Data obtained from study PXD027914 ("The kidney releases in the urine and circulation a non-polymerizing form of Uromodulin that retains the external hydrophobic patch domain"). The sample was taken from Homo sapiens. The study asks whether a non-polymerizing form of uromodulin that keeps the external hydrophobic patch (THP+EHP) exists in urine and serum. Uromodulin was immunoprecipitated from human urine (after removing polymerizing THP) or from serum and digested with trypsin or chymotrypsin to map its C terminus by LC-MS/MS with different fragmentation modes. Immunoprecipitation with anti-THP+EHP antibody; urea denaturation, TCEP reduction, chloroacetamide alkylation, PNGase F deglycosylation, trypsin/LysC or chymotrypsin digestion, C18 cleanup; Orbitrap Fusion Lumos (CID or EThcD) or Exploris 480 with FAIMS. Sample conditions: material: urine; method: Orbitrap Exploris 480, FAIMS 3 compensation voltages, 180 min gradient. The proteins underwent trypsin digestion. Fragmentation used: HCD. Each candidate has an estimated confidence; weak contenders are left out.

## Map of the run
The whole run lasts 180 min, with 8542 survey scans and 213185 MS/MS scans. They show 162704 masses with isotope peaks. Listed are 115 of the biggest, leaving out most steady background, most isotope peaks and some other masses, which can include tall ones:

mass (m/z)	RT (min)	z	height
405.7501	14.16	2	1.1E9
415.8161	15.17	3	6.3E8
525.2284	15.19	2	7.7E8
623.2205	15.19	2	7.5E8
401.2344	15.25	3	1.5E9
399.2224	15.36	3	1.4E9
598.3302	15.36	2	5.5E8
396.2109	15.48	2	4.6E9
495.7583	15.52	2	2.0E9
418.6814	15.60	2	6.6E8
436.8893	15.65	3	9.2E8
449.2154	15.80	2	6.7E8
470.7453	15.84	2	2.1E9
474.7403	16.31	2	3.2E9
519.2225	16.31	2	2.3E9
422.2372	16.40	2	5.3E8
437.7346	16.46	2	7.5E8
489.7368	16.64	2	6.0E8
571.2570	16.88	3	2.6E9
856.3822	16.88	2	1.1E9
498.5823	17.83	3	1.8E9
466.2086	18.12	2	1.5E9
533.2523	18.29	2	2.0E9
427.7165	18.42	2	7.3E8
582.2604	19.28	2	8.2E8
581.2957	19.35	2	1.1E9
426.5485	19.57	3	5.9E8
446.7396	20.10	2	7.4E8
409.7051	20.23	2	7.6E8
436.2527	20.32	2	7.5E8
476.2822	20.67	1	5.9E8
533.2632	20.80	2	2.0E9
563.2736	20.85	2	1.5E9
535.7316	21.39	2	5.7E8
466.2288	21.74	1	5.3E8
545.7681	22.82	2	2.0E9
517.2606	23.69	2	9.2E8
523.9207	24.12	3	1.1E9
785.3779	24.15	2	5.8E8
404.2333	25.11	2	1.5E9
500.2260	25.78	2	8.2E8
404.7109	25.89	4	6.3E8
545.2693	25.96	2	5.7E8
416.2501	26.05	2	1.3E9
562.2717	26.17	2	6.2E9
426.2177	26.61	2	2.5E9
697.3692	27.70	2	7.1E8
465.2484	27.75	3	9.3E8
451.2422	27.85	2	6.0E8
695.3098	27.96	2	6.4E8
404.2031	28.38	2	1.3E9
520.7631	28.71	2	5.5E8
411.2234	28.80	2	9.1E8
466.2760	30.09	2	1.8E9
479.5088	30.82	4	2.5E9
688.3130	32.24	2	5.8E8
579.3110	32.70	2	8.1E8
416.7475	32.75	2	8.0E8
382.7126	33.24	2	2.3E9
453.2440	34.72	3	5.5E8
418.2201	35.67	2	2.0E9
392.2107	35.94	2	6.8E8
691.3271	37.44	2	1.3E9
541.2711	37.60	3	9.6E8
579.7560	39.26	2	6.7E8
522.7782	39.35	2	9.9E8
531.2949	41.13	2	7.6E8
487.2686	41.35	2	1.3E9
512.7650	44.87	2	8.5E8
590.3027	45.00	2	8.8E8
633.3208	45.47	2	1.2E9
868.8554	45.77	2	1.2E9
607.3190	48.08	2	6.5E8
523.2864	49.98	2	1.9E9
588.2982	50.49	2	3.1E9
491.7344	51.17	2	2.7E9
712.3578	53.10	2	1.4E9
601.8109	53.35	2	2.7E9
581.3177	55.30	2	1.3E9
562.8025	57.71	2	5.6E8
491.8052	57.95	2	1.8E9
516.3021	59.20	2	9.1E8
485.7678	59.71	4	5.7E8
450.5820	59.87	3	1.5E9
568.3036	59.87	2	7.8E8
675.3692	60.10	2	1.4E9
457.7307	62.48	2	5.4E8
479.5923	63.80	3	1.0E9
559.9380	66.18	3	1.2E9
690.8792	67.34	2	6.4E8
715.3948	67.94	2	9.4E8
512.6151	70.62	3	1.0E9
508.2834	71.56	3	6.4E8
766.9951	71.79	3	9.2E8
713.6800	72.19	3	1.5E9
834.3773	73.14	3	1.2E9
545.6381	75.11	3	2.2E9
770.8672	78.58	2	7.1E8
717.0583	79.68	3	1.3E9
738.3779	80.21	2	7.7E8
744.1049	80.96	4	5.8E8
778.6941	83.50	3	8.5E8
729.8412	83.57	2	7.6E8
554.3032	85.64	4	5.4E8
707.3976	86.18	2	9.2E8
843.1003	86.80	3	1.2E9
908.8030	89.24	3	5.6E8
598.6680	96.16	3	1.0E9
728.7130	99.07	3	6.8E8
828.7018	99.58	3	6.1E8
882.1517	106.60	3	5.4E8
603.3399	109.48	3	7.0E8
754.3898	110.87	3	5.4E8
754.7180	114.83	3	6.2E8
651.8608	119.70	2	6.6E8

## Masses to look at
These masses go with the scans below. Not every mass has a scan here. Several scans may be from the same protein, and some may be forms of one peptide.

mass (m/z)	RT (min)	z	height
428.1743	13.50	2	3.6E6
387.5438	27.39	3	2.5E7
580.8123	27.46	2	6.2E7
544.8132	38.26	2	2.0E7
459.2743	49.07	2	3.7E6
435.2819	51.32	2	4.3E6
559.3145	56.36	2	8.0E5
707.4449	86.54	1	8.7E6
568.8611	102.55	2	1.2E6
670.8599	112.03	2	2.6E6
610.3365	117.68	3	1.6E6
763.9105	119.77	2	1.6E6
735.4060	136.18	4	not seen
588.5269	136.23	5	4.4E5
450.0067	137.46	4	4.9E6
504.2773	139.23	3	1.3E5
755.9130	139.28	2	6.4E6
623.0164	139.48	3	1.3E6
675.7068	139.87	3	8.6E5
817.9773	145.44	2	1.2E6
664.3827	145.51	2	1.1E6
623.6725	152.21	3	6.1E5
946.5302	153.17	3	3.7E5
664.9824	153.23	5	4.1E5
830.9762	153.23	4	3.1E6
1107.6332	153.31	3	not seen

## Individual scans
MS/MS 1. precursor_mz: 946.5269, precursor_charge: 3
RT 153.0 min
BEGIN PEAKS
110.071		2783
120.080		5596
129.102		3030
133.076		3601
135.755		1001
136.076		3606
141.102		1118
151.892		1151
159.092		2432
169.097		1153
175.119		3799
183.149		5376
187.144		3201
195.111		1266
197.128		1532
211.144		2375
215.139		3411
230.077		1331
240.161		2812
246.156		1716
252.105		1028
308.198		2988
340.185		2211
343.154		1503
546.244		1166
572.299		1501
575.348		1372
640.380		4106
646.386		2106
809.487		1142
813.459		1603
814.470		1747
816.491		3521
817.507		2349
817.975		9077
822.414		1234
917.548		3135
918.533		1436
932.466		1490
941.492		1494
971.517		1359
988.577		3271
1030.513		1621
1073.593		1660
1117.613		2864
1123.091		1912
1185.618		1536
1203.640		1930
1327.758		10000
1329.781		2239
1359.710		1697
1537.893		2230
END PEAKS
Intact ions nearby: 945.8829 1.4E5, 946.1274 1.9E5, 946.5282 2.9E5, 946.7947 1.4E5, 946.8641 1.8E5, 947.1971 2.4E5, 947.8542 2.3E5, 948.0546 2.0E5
Sequences that fit:
* TLEDLKITGTMPPLPLEATGLALSSLR	99%
Peaks accounted for: 175.119 y1; 183.149 internal PL-CO; 187.144 a2; 195.111 internal PP; 197.128 b2-H2O; 211.144 internal PL; 215.139 b2; 308.198 internal PPL; 340.185 internal PLE; 572.299 b5; 575.348 y5; 646.386 y6; 813.459 b7; 816.491 y8; 817.975 y16++; 917.548 y9; 988.577 y10; 1117.613 y11; 1123.091 b22-H2O++; 1185.618 b11-H2O; 1203.640 b11; 1327.758 y13; 1537.893 y15

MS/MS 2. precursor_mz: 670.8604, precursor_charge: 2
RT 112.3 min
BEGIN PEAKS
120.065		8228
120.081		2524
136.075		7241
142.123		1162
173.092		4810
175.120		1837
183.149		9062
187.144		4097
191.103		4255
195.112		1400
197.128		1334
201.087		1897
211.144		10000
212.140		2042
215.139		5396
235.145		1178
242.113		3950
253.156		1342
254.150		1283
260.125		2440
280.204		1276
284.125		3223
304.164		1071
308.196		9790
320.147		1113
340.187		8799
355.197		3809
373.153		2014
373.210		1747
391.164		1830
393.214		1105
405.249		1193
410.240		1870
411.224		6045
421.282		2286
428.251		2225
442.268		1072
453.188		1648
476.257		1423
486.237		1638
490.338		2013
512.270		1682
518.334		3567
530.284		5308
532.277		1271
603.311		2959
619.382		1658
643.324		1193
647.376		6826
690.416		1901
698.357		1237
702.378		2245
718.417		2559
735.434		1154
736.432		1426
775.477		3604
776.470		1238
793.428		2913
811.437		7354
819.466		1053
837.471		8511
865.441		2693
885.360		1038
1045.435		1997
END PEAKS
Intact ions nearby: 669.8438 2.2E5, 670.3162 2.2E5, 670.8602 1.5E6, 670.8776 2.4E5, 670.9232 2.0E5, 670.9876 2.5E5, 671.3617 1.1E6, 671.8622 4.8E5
Sequences that fit:
* ITGTMPPLPLEAT	99%
Peaks accounted for: 120.065 y1; 173.092 y2-H2O; 187.144 a2; 191.103 y2; 197.128 b2-H2O; 215.139 b2; 242.113 internal TGT-H2O; 254.150 b3-H2O; 260.125 internal TGT; 308.196 internal PPL; 320.147 y3; 340.187 internal PLE; 355.197 b4-H2O; 373.210 b4; 391.164 internal TGTM; 405.249 internal PPLP; 411.224 internal PLEA; 421.282 internal PLPL; 486.237 b5-H2O; 512.270 y5-H2O; 518.334 internal PPLPL; 530.284 y5; 647.376 internal PPLPLE; 698.357 b7; 793.428 b8-H2O; 811.437 b8; 819.466 y8-H2O; 837.471 y8

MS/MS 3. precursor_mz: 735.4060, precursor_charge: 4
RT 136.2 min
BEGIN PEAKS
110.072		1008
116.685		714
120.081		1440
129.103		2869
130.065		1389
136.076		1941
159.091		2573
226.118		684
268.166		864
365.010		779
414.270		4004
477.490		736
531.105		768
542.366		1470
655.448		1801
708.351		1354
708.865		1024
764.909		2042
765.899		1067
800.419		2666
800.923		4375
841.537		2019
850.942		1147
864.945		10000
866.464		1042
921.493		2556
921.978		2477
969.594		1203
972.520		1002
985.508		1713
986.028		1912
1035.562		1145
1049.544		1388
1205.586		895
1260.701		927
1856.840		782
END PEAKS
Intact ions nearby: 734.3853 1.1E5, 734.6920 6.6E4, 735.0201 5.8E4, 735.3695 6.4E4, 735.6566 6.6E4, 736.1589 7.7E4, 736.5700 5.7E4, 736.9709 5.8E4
Sequences that fit:
* LRN(+0.98)VSWATGRSWLAELQQWLKPGLK	40%
Peaks accounted for: 129.103 y1-H2O; 159.091 imm(W); 268.166 internal PGL; 414.270 y4; 542.366 y5; 655.448 y6; 708.351 b12++; 764.909 b13++; 800.419 b14++; 800.923 b14++ iso1; 841.537 y7; 864.945 b15++; 921.493 b16++; 969.594 y8; 985.508 b17++; 1049.544 b18++

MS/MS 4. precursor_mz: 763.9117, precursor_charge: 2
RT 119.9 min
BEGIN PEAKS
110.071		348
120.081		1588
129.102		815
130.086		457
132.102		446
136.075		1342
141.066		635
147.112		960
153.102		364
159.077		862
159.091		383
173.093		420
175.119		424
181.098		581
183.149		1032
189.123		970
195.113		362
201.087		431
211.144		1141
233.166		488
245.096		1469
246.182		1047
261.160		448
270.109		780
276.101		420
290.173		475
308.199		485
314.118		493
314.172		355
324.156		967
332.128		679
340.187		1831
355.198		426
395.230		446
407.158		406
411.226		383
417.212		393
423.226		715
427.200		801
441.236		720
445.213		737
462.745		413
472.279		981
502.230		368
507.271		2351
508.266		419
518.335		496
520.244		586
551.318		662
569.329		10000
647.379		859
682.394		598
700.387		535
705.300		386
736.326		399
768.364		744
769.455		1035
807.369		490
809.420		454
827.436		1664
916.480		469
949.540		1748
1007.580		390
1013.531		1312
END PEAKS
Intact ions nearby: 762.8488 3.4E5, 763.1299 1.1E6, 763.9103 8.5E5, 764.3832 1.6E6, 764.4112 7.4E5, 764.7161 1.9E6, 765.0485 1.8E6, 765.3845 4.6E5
Sequences that fit:
* ITGTM(+15.99)PPLPLEATGL	80%
Peaks accounted for: 132.102 y1; 189.123 y2; 290.173 y3; 355.198 b4-H2O; 502.230 b5-H2O; 520.244 b5; 700.387 y7; 809.420 b8-H2O; 827.436 b8; 1007.580 y10

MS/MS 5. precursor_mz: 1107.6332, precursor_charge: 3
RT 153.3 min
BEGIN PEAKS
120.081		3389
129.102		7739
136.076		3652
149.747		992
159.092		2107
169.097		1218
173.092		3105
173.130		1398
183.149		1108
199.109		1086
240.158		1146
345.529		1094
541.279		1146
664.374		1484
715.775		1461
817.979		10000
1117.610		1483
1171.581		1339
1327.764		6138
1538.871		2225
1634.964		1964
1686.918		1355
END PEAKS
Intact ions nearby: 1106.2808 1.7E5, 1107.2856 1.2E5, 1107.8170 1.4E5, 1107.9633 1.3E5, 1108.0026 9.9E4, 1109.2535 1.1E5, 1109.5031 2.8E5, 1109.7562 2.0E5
Compared with scan 1, this peptide measures about 483.32 Da heavier. Shared peaks include scan 1's y11, y13 and y16++.
Sequences that fit:
* LKELTLEDLKITGTMPPLPLEATGLALSSLR	60%
Peaks accounted for: 173.092 internal AT; 664.374 y13++; 817.979 y16++; 1117.610 y11; 1327.764 y13; 1538.871 b14-NH3; 1634.964 y16; 1686.918 b15

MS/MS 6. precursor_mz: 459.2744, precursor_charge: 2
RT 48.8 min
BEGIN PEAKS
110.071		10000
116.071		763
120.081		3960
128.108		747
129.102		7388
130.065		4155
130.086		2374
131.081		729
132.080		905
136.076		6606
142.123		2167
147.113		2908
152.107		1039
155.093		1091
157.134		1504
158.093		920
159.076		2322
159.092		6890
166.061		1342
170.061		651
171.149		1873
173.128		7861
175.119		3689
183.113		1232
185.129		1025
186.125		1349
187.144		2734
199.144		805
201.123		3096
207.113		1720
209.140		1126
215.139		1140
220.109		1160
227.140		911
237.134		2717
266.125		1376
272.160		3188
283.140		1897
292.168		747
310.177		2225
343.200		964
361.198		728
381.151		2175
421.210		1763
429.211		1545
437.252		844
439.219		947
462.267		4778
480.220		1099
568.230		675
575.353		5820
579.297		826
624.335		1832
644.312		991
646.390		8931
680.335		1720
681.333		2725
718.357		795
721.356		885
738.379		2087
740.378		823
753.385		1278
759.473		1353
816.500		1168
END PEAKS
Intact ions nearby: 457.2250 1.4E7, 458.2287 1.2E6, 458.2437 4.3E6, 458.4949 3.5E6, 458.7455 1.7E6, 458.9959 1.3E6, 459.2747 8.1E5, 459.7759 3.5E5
Relative to scan 1, this peptide measures about 1920.02 Da lighter. The peaks in common include scan 1's y1, y5, y6 and y8.
Sequences that fit:
* TGLALSSLR	99%
Peaks accounted for: 131.081 a2; 158.093 y1-NH3; 159.076 b2; 175.119 y1; 272.160 b3; 343.200 b4; 462.267 y4; 575.353 y5; 646.390 y6; 759.473 y7; 816.500 y8

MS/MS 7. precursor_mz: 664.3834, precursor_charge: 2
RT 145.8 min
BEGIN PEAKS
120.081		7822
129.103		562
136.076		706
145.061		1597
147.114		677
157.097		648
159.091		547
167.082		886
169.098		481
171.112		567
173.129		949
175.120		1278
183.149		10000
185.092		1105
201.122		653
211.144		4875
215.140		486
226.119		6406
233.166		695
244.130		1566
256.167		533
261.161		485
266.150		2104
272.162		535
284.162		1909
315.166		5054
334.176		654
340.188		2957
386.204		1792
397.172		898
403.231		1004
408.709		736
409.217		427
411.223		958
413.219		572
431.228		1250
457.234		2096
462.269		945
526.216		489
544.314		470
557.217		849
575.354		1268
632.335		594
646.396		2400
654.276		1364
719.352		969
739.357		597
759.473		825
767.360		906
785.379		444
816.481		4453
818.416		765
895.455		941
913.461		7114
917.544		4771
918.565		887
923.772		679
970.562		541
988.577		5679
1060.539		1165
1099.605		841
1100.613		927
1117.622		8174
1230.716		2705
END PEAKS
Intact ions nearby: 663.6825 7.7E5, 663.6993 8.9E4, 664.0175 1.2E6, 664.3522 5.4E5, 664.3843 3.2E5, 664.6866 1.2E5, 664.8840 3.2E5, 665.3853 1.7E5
Relative to scan 6, this peptide measures about 410.22 Da heavier. Shared peaks include that scan's y1, y4, y5, y6 and y7.
Sequences that fit:
* PLEATGLALSSLR	99%
Peaks accounted for: 171.112 internal GL; 173.129 internal LS-CO; 175.120 y1; 183.149 a2; 201.122 internal LS; 211.144 b2; 272.162 internal TGL; 340.188 b3; 411.223 b4; 462.269 y4; 575.354 y5; 646.396 y6; 759.473 y7; 917.544 y9; 970.562 y10-H2O; 988.577 y10; 1099.605 y11-H2O; 1100.613 y11-NH3; 1117.622 y11; 1230.716 y12

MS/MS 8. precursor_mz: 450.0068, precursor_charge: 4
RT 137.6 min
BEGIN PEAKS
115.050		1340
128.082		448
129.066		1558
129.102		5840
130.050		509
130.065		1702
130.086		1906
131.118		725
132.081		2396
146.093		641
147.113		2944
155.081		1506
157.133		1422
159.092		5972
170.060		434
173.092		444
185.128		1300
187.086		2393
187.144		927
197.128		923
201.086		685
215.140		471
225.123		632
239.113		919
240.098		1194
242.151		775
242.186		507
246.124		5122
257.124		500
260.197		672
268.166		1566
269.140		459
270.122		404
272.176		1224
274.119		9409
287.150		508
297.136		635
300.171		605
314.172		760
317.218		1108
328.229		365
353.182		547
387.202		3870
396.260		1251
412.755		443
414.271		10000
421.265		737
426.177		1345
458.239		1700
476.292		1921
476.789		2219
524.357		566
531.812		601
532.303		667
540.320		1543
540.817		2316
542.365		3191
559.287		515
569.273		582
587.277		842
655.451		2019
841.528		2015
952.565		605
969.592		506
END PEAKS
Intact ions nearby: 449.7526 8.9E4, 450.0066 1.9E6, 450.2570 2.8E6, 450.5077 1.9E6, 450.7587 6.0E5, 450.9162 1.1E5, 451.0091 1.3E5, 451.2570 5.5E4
Sequences that fit:
* SWLAELQQWLKPGLK	99%
Peaks accounted for: 129.102 y1-H2O; 130.086 y1-NH3; 147.113 y1; 155.081 internal PG; 157.133 internal LA-CO; 159.092 imm(W); 173.092 internal AE-CO; 185.128 internal LA; 201.086 internal AE; 242.151 internal LQ; 242.186 y2-H2O; 246.124 a2; 257.124 internal QQ; 260.197 y2; 268.166 internal PGL; 272.176 internal WL-CO; 274.119 b2; 300.171 internal WL; 314.172 internal LAE; 317.218 y3; 328.229 y6++; 387.202 b3; 396.260 y4-H2O; 412.755 y7-NH3++; 414.271 y4; 421.265 y7++; 458.239 b4; 476.789 y8-NH3++; 540.817 y9-NH3++; 542.365 y5; 559.287 a5; 569.273 b5-H2O; 587.277 b5; 655.451 y6; 841.528 y7; 952.565 y8-NH3; 969.592 y8

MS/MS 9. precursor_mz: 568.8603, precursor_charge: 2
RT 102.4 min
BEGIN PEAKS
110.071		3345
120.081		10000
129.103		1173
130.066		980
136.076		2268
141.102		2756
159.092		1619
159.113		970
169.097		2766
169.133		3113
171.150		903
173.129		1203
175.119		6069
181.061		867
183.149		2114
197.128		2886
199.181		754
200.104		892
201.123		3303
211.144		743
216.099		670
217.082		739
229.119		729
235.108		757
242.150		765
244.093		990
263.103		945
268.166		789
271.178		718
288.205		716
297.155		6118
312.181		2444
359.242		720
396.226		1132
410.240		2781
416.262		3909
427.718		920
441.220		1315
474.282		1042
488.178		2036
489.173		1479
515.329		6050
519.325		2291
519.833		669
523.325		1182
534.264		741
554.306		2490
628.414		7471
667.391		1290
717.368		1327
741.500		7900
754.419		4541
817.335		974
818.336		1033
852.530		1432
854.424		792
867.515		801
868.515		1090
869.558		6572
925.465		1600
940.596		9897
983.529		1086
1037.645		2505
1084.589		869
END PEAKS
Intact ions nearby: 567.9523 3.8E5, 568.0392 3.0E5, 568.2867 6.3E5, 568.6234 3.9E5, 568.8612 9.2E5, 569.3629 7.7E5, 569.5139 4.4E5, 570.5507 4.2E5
Sequences that fit:
* VPAQLLVGALR	99%
Peaks accounted for: 141.102 internal PA-CO; 169.097 internal PA; 169.133 a2; 175.119 y1; 197.128 b2; 200.104 internal AQ; 242.150 internal QL; 268.166 b3; 271.178 y2-NH3; 288.205 y2; 297.155 internal PAQ; 359.242 y3; 396.226 b4; 410.240 internal PAQL; 416.262 y4; 515.329 y5; 519.325 y10++; 523.325 internal PAQLL; 628.414 y6; 741.500 y7; 852.530 y8-NH3; 869.558 y8; 940.596 y9; 1037.645 y10

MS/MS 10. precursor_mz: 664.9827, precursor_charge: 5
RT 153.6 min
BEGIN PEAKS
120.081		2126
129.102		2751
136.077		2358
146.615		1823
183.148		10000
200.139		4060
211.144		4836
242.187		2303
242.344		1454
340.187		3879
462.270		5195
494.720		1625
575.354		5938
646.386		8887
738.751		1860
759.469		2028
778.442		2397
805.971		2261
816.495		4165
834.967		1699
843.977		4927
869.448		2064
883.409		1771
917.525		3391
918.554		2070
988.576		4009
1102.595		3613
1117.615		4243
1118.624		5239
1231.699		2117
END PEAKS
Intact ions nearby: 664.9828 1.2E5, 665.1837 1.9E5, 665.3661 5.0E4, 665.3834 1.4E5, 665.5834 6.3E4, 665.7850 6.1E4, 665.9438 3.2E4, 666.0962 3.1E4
Compared with scan 1, this peptide measures about 483.32 Da heavier. The peaks in common include scan 1's y5, y6, y8, y10 and y11.
Sequences that fit:
* LKELTLEDLKITGTMPPLPLEATGLALSSLR	90%
Peaks accounted for: 183.148 internal PL-CO; 211.144 internal PL; 242.187 b2; 340.187 internal PLE; 462.270 y4; 575.354 y5; 646.386 y6; 759.469 y7; 778.442 b14++; 816.495 y8; 834.967 b15-H2O++; 843.977 b15++; 917.525 y9; 988.576 y10; 1117.615 y11; 1118.624 y11 iso1

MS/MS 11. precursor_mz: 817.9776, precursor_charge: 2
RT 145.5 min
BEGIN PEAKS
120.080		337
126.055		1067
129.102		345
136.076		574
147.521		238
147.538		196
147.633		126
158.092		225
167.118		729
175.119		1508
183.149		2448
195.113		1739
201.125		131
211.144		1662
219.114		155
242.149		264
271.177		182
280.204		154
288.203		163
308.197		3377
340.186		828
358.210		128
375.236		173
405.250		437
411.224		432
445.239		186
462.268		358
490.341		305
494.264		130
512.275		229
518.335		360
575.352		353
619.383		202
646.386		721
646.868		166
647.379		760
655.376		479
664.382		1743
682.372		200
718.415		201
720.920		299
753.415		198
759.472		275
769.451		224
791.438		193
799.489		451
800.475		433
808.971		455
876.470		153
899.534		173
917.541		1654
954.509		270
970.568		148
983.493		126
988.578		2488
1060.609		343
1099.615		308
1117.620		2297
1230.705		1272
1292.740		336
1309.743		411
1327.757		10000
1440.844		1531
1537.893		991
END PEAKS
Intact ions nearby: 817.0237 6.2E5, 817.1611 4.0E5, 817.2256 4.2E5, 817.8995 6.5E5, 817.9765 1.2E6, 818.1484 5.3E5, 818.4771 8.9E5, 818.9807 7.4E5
Relative to scan 7, this peptide measures about 307.19 Da heavier. The peaks in common include scan 7's y4, y5, y6, y7, y9, y10, y11 and y12. Moved by the same mass: scan 7's b2 to 518.335 (b5 here), b3 to 647.379 (b6 here), b4 to 718.415 (b7 here).
Sequences that fit:
* PPLPLEATGLALSSLR	99%
Peaks accounted for: 158.092 y1-NH3; 167.118 a2; 175.119 y1; 183.149 internal PL-CO; 195.113 b2; 201.125 internal LS; 211.144 internal PL; 242.149 internal GLA; 271.177 y2-NH3; 280.204 a3; 288.203 y2; 308.197 b3; 340.186 internal PLE; 358.210 y3-NH3; 375.236 y3; 405.250 b4; 411.224 internal PLEA; 445.239 y4-NH3; 462.268 y4; 490.341 a5; 512.275 internal PLEAT; 518.335 b5; 575.352 y5; 619.383 a6; 646.386 y6; 647.379 b6; 655.376 y13-H2O++; 664.382 y13++; 718.415 b7; 720.920 y14++; 759.472 y7; 769.451 y15++; 808.971 p-H2O++; 899.534 y9-H2O; 917.541 y9; 970.568 y10-H2O; 988.578 y10; 1060.609 b11; 1099.615 y11-H2O; 1117.620 y11; 1230.705 y12; 1309.743 y13-H2O; 1327.757 y13; 1440.844 y14; 1537.893 y15

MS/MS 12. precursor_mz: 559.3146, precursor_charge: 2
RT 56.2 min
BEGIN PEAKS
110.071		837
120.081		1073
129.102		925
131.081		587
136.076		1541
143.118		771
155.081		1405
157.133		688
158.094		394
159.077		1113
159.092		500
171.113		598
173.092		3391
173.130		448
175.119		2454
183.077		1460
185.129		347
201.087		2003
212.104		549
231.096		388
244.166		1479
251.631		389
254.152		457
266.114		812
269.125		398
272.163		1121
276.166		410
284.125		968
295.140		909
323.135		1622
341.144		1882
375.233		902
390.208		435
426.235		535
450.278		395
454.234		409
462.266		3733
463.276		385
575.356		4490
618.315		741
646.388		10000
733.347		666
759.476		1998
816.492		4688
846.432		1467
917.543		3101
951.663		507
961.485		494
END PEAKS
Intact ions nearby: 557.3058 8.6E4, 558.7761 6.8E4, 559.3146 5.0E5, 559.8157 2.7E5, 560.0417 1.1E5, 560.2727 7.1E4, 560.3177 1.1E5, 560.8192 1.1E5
Compared with scan 6, this peptide measures about 200.08 Da heavier. The peaks in common include that scan's y1, y4, y5, y6, y7 and y8.
Sequences that fit:
* EATGLALSSLR	99%
Peaks accounted for: 131.081 internal TG-CO; 143.118 internal GL-CO; 157.133 internal LA-CO; 158.094 y1-NH3; 159.077 internal TG; 171.113 internal GL; 173.092 a2; 175.119 y1; 183.077 b2-H2O; 185.129 internal LA; 201.087 b2; 284.125 b3-H2O; 341.144 b4-H2O; 375.233 y3; 454.234 b5-H2O; 462.266 y4; 575.356 y5; 646.388 y6; 759.476 y7; 816.492 y8; 917.543 y9

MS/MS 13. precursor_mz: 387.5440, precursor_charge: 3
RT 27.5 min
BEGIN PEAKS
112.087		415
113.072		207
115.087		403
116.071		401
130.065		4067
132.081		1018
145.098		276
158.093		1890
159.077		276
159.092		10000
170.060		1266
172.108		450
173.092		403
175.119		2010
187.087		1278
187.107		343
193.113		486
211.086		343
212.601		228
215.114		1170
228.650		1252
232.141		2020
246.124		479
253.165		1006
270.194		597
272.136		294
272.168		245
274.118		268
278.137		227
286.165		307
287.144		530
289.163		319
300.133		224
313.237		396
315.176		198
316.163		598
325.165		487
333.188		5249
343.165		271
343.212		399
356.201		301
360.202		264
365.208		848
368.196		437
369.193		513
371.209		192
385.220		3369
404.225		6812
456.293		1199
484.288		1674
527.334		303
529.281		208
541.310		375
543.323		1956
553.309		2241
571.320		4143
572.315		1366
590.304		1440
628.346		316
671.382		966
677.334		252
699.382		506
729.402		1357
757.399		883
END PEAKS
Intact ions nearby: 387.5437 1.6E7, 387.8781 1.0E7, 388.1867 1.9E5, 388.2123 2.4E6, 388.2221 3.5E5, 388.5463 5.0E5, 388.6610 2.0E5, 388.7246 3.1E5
Sequences that fit:
* LRN(+0.98)VSWATGR	99%
Peaks accounted for: 112.087 imm(R-NH3); 145.098 internal AT-CO; 158.093 y1-NH3; 159.077 internal TG; 159.092 imm(W); 173.092 internal AT; 175.119 y1; 187.107 internal VS; 193.113 b3++; 215.114 y2-NH3; 232.141 y2; 246.124 internal SW-CO; 253.165 b2-NH3; 270.194 b2; 272.136 internal RN(+0.98); 274.118 internal SW; 286.165 b5++; 287.144 y5-NH3++; 315.176 y3-H2O; 316.163 y3-NH3; 333.188 y3; 368.196 b3-NH3; 385.220 b3; 404.225 y4; 456.293 a4; 484.288 b4; 543.323 a5; 553.309 b5-H2O; 571.320 b5; 590.304 y5; 677.334 y6; 729.402 a6; 757.399 b6

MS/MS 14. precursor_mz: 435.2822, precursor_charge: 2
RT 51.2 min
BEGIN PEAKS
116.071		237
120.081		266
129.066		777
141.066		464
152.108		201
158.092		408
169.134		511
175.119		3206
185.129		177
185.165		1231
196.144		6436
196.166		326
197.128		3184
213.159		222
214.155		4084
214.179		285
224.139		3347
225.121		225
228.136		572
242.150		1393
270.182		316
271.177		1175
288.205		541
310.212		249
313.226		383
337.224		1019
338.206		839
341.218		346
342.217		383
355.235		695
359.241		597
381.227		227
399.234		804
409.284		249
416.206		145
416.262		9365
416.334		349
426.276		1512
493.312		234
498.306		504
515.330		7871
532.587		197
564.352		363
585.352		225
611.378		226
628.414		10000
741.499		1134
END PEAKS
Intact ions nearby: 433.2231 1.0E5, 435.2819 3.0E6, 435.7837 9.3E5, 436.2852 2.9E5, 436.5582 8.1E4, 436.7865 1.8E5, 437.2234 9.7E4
Compared with scan 9, this peptide measures about 267.16 Da lighter. Recurring here: that scan's y1, y2, y3, y4, y5, y6 and y7.
Sequences that fit:
* QLLVGALR	99%
Peaks accounted for: 129.066 internal GA; 158.092 y1-NH3; 175.119 y1; 185.129 internal AL; 185.165 internal LV-CO; 213.159 internal LV; 214.155 a2; 224.139 b2-H2O; 225.121 b2-NH3; 228.136 internal VGA; 242.150 b2; 270.182 internal LVG; 271.177 y2-NH3; 288.205 y2; 337.224 b3-H2O; 338.206 b3-NH3; 341.218 internal LVGA; 342.217 y3-NH3; 355.235 b3; 359.241 y3; 399.234 y4-NH3; 416.262 y4; 426.276 p-H2O++; 493.312 b5-H2O; 498.306 y5-NH3; 515.330 y5; 564.352 b6-H2O; 628.414 y6; 741.499 y7

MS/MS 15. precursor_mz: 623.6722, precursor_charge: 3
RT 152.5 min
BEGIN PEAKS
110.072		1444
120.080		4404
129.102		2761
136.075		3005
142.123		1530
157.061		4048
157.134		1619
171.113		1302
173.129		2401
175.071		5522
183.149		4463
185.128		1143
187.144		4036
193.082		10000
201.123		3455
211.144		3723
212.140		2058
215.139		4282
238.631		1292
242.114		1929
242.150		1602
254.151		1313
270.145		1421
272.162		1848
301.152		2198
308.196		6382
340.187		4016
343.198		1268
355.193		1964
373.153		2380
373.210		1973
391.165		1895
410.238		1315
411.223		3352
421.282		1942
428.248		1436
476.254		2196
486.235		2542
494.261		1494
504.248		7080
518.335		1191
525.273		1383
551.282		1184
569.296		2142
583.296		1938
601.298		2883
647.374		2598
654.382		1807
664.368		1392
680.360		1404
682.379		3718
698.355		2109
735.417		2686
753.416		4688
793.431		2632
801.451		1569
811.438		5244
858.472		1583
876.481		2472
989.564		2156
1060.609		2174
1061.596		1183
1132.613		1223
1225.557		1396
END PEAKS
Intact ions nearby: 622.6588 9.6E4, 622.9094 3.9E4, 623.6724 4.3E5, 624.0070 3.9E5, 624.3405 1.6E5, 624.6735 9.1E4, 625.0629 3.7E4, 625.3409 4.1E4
Against scan 2, this peptide measures about 528.29 Da heavier. The peaks in common include scan 2's b2, b4, b7 and b8.
Sequences that fit:
* ITGTMPPLPLEATGLALSS	90%
Peaks accounted for: 175.071 y2-H2O; 187.144 a2; 193.082 y2; 215.139 b2; 242.150 internal GLA; 254.151 b3-H2O; 272.162 b3; 308.196 internal PPL; 340.187 internal PLE; 343.198 internal ATGL; 373.210 b4; 391.165 internal TGTM; 411.223 internal PLEA; 421.282 internal PLPL; 476.254 a5; 486.235 b5-H2O; 504.248 b5; 518.335 internal PPLPL; 569.296 internal PLEATG; 583.296 b6-H2O; 601.298 b6; 647.374 internal PPLPLE; 698.355 b7; 793.431 b8-H2O; 811.438 b8; 1132.613 b11-H2O

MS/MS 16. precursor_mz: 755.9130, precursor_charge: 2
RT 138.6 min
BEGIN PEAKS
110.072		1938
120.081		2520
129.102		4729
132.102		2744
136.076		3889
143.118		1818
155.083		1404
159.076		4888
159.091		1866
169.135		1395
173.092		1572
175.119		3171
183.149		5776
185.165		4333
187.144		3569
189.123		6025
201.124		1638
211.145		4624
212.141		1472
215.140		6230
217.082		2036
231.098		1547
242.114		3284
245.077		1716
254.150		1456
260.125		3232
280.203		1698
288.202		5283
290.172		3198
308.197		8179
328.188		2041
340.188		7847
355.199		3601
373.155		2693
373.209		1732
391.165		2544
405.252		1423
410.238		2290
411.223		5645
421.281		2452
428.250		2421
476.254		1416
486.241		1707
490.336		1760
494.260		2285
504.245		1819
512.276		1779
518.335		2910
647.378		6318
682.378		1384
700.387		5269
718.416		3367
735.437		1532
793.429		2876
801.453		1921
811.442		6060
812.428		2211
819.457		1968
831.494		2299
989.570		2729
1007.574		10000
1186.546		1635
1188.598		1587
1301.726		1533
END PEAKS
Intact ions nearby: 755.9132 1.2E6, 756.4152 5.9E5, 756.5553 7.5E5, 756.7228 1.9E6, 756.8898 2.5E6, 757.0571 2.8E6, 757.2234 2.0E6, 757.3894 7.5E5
Compared with scan 2, the neutral mass is about 170.11 Da heavier. Shared peaks include that scan's b2, b4 and b8. Moved by the same mass: that scan's y1 to 290.172 (y3 here), y5 to 700.387 (y7 here), y8 to 1007.574 (y10 here).
Sequences that fit:
* ITGTMPPLPLEATGL	99%
Peaks accounted for: 132.102 y1; 187.144 a2; 189.123 y2; 215.140 b2; 242.114 internal TGT-H2O; 254.150 b3-H2O; 260.125 internal TGT; 290.172 y3; 308.197 internal PPL; 340.188 internal PLE; 355.199 b4-H2O; 373.209 b4; 391.165 internal TGTM; 405.252 internal PPLP; 411.223 internal PLEA; 421.281 internal PLPL; 476.254 a5; 486.241 b5-H2O; 504.245 b5; 512.276 internal PLEAT; 518.335 internal PPLPL; 647.378 internal PPLPLE; 682.378 y7-H2O; 700.387 y7; 793.429 b8-H2O; 811.442 b8; 989.570 y10-H2O; 1007.574 y10

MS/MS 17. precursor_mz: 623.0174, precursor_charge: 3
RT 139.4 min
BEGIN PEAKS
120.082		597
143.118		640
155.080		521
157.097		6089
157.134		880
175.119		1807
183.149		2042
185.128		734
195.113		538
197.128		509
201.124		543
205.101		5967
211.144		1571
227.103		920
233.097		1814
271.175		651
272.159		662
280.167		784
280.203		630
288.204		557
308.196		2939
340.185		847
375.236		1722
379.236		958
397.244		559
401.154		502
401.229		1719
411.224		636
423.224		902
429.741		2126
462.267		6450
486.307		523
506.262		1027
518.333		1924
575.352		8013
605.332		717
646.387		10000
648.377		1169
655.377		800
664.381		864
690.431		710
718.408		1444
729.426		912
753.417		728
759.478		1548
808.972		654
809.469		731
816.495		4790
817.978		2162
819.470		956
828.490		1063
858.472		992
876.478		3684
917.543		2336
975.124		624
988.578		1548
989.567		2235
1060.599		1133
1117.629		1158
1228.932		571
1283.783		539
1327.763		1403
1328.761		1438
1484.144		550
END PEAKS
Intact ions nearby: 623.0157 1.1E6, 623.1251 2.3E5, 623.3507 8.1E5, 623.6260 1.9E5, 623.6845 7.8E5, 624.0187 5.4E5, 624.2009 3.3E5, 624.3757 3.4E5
Against scan 11, this peptide measures about 232.09 Da heavier. The peaks in common include that scan's y5, y6, y7, y9, y10, y11, y13 and y13++.
Sequences that fit:
* TMPPLPLEATGLALSSLR	99%
Peaks accounted for: 157.134 internal LA-CO; 175.119 y1; 183.149 internal PL-CO; 185.128 internal LA; 195.113 internal PP; 201.124 internal LS; 205.101 a2; 211.144 internal PL; 233.097 b2; 271.175 y2-NH3; 272.159 internal TGL; 288.204 y2; 308.196 internal PPL; 340.185 internal PLE; 375.236 y3; 411.224 internal PLEA; 462.267 y4; 518.333 internal PPLPL; 575.352 y5; 646.387 y6; 655.377 y13-H2O++; 664.381 y13++; 759.478 y7; 808.972 y16-H2O++; 809.469 y16-NH3++; 816.495 y8; 817.978 y16++; 917.543 y9; 988.578 y10; 1117.629 y11; 1327.763 y13; 1328.761 y13 iso1

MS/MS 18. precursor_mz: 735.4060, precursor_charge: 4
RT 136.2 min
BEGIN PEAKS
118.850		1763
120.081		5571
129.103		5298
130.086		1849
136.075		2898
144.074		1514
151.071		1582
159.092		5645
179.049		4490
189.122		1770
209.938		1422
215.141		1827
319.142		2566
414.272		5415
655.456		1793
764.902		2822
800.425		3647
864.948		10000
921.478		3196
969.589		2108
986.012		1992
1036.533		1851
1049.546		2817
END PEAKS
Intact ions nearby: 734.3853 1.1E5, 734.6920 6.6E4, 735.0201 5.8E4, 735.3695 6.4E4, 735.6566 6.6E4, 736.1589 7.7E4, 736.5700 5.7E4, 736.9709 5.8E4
Relative to scan 8, this peptide measures about 1141.60 Da heavier. Recurring here: that scan's y4, y6 and y8.
Sequences that fit:
* LRN(+0.98)VSWATGRSWLAELQQWLKPGLK	75%
Peaks accounted for: 129.103 y1-H2O; 130.086 y1-NH3; 159.092 imm(W); 414.272 y4; 655.456 y6; 764.902 b13++; 800.425 b14++; 864.948 b15++; 921.478 b16++; 969.589 y8; 1049.546 b18++

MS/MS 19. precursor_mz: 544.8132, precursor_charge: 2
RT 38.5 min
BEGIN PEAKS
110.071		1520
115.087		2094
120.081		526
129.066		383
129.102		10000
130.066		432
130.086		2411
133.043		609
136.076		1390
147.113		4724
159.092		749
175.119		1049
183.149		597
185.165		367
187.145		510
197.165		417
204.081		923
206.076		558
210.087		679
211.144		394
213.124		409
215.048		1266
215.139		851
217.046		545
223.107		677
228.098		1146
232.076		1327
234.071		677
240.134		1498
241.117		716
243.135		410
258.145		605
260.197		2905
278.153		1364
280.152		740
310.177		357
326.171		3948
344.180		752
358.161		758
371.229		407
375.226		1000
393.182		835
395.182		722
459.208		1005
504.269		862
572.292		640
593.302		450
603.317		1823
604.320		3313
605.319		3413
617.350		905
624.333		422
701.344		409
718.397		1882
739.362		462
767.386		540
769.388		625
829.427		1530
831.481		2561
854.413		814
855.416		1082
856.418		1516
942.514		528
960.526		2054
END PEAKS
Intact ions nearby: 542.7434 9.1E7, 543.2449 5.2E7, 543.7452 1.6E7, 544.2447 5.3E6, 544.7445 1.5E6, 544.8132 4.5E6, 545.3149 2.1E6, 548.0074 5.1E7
Sequences that fit:
* KELTLEDLK	99%
Peaks accounted for: 129.102 y1-H2O; 130.086 y1-NH3; 147.113 y1; 240.134 b2-H2O; 241.117 b2-NH3; 258.145 b2; 260.197 y2; 326.171 internal ELT-H2O; 344.180 internal ELT; 358.161 internal LED; 371.229 b3; 375.226 y3; 459.208 internal TLED; 504.269 y4; 617.350 y5; 718.397 y6; 829.427 b7; 831.481 y7; 942.514 b8; 960.526 y8

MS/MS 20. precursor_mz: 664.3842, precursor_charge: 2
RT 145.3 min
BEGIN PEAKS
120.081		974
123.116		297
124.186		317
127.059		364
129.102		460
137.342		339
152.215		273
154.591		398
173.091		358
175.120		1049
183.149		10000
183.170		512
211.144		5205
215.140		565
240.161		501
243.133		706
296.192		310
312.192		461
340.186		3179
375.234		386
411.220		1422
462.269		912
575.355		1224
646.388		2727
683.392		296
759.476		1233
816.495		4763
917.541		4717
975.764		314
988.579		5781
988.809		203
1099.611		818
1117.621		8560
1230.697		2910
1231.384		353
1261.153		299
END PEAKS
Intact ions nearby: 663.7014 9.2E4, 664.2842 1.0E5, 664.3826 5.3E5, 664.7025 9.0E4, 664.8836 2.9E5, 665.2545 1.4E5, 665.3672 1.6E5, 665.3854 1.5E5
Same precursor as scan 7. Shared peaks include that scan's y4, y5, y6, y7, y9, y10, y11 and y12.
Sequences that fit:
* PLEATGLALSSLR	99%
Peaks accounted for: 173.091 internal AT; 175.120 y1; 183.149 a2; 211.144 b2; 215.140 internal LE-CO; 243.133 internal LE; 312.192 a3; 340.186 b3; 375.234 y3; 411.220 b4; 462.269 y4; 575.355 y5; 646.388 y6; 759.476 y7; 816.495 y8; 917.541 y9; 988.579 y10; 1099.611 y11-H2O; 1117.621 y11; 1230.697 y12

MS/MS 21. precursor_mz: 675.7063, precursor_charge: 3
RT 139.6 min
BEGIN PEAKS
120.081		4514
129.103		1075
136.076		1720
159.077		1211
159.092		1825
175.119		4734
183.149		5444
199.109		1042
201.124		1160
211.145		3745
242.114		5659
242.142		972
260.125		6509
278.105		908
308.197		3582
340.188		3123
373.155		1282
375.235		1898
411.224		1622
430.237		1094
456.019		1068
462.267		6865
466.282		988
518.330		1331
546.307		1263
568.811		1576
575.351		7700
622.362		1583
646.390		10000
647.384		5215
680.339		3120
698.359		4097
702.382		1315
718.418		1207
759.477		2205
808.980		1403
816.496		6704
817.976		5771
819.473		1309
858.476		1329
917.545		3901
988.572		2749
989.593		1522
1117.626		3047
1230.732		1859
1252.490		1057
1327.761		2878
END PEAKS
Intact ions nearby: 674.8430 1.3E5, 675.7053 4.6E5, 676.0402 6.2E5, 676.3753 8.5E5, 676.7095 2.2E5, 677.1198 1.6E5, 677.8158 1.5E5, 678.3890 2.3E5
Compared with scan 17, this peptide measures about 158.07 Da heavier. Recurring here: scan 17's y6, y7, y8, y9, y10, y11, y13 and y16++.
Sequences that fit:
* TGTMPPLPLEATGLALSSLR	99%
Peaks accounted for: 159.077 b2; 175.119 y1; 183.149 internal PL-CO; 201.124 internal LS; 211.145 internal PL; 242.114 b3-H2O; 260.125 b3; 308.197 internal PPL; 340.188 internal PLE; 373.155 b4-H2O; 375.235 y3; 411.224 internal PLEA; 462.267 y4; 575.351 y5; 646.390 y6; 680.339 b7-H2O; 698.359 b7; 759.477 y7; 808.980 y16-H2O++; 816.496 y8; 817.976 y16++; 917.545 y9; 988.572 y10; 1117.626 y11; 1327.761 y13

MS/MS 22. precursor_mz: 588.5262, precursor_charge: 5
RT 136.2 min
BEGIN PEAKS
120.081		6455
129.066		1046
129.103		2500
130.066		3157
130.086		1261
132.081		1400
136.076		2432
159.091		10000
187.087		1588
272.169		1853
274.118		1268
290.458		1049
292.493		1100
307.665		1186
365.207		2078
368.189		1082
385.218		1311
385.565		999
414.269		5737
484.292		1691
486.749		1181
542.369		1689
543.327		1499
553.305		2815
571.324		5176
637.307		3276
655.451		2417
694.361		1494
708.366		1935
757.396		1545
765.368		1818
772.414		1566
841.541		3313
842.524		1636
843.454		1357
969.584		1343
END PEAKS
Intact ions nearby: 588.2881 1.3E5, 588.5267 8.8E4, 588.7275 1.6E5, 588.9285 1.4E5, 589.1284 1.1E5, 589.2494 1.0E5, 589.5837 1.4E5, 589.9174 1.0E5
Compared with scan 13, this peptide measures about 1777.98 Da heavier. The peaks in common include that scan's b3, b4, b5 and b6.
Sequences that fit:
* LRN(+0.98)VSWATGRSWLAELQQWLKPGLK	85%
Peaks accounted for: 129.103 y1-H2O; 130.086 y1-NH3; 159.091 imm(W); 274.118 internal SW; 368.189 b3-NH3; 385.218 b3; 414.269 y4; 484.292 b4; 542.369 y5; 543.327 a5; 553.305 b5-H2O; 571.324 b5; 655.451 y6; 708.366 b12++; 757.396 b6; 841.541 y7; 969.584 y8

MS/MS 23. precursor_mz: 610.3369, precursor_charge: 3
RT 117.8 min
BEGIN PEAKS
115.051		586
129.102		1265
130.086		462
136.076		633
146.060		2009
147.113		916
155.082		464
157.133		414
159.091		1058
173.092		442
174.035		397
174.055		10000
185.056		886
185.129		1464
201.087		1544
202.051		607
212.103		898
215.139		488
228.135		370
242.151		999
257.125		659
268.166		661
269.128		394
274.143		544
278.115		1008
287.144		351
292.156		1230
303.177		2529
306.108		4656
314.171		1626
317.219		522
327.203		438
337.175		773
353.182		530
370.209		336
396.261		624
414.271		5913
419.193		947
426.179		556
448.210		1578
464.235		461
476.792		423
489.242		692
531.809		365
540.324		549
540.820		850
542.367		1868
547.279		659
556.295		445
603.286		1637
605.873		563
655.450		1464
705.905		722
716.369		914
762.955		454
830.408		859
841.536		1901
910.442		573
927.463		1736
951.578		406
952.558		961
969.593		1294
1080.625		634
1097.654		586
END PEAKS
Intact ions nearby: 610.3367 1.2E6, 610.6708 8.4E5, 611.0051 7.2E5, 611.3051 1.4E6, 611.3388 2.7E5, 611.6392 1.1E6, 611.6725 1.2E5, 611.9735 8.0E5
Compared with scan 8, the neutral mass is about 31.99 Da heavier. Shared peaks include that scan's y1, y3, y4, y5, y6, y7 and y8. Moved by the same mass: scan 8's b2 to 306.108, b3 to 419.193.
Sequences that fit:
* SW(+31.99)LAELQQWLKPGLK	90%
Peaks accounted for: 129.102 y1-H2O; 130.086 y1-NH3; 147.113 y1; 159.091 imm(W); 268.166 internal PGL; 278.115 a2; 306.108 b2; 314.171 internal LAE; 317.219 y3; 370.209 internal LQQ; 396.261 y4-H2O; 414.271 y4; 419.193 b3; 476.792 y8-NH3++; 540.820 y9-NH3++; 542.367 y5; 605.873 y10++; 655.450 y6; 705.905 y12++; 841.536 y7; 952.558 y8-NH3; 969.593 y8; 1080.625 y9-NH3; 1097.654 y9

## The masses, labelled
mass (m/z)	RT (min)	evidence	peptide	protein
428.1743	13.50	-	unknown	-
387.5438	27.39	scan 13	LRN(+0.98)VSWATGR	CD14
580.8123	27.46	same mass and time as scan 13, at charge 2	LRN(+0.98)VSWATGR	CD14
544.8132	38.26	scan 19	KELTLEDLK	CD14
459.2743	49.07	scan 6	TGLALSSLR	CD14
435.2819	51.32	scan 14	QLLVGALR	CD14
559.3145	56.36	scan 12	EATGLALSSLR	CD14
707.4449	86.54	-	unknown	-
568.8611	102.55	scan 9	VPAQLLVGALR	CD14
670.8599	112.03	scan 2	ITGTMPPLPLEAT	CD14
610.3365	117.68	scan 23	SW(+31.99)LAELQQWLKPGLK	CD14
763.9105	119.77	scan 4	ITGTM(+15.99)PPLPLEATGL (uncertain)	CD14, if the peptide is right
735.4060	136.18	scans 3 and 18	LRN(+0.98)VSWATGRSWLAELQQWLKPGLK (uncertain)	CD14, if the peptide is right
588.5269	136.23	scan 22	LRN(+0.98)VSWATGRSWLAELQQWLKPGLK	CD14
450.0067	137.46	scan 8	SWLAELQQWLKPGLK	CD14
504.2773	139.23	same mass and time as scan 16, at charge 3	ITGTMPPLPLEATGL	CD14
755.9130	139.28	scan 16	ITGTMPPLPLEATGL	CD14
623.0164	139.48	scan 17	TMPPLPLEATGLALSSLR	CD14
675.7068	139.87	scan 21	TGTMPPLPLEATGLALSSLR	CD14
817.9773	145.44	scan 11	PPLPLEATGLALSSLR	CD14
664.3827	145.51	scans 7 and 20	PLEATGLALSSLR	CD14
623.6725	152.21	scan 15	ITGTMPPLPLEATGLALSS	CD14
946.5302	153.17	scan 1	TLEDLKITGTMPPLPLEATGLALSSLR	CD14
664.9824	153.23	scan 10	LKELTLEDLKITGTMPPLPLEATGLALSSLR	CD14
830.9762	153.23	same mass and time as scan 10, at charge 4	LKELTLEDLKITGTMPPLPLEATGLALSSLR	CD14
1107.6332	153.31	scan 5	LKELTLEDLKITGTMPPLPLEATGLALSSLR (uncertain)	CD14, if the peptide is right

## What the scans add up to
- Scans 1, 2, 6, 7, 8, 9, 10, 11, 12, 13, 14, 15, 16, 17, 19, 20, 21, 22 and 23: 17 peptides of Monocyte differentiation antigen CD14 (CD14, P08571). These scans cover residues 101-111 and 118-173 of its 375 residues. Scans 3, 4, 5 and 18 may belong here too.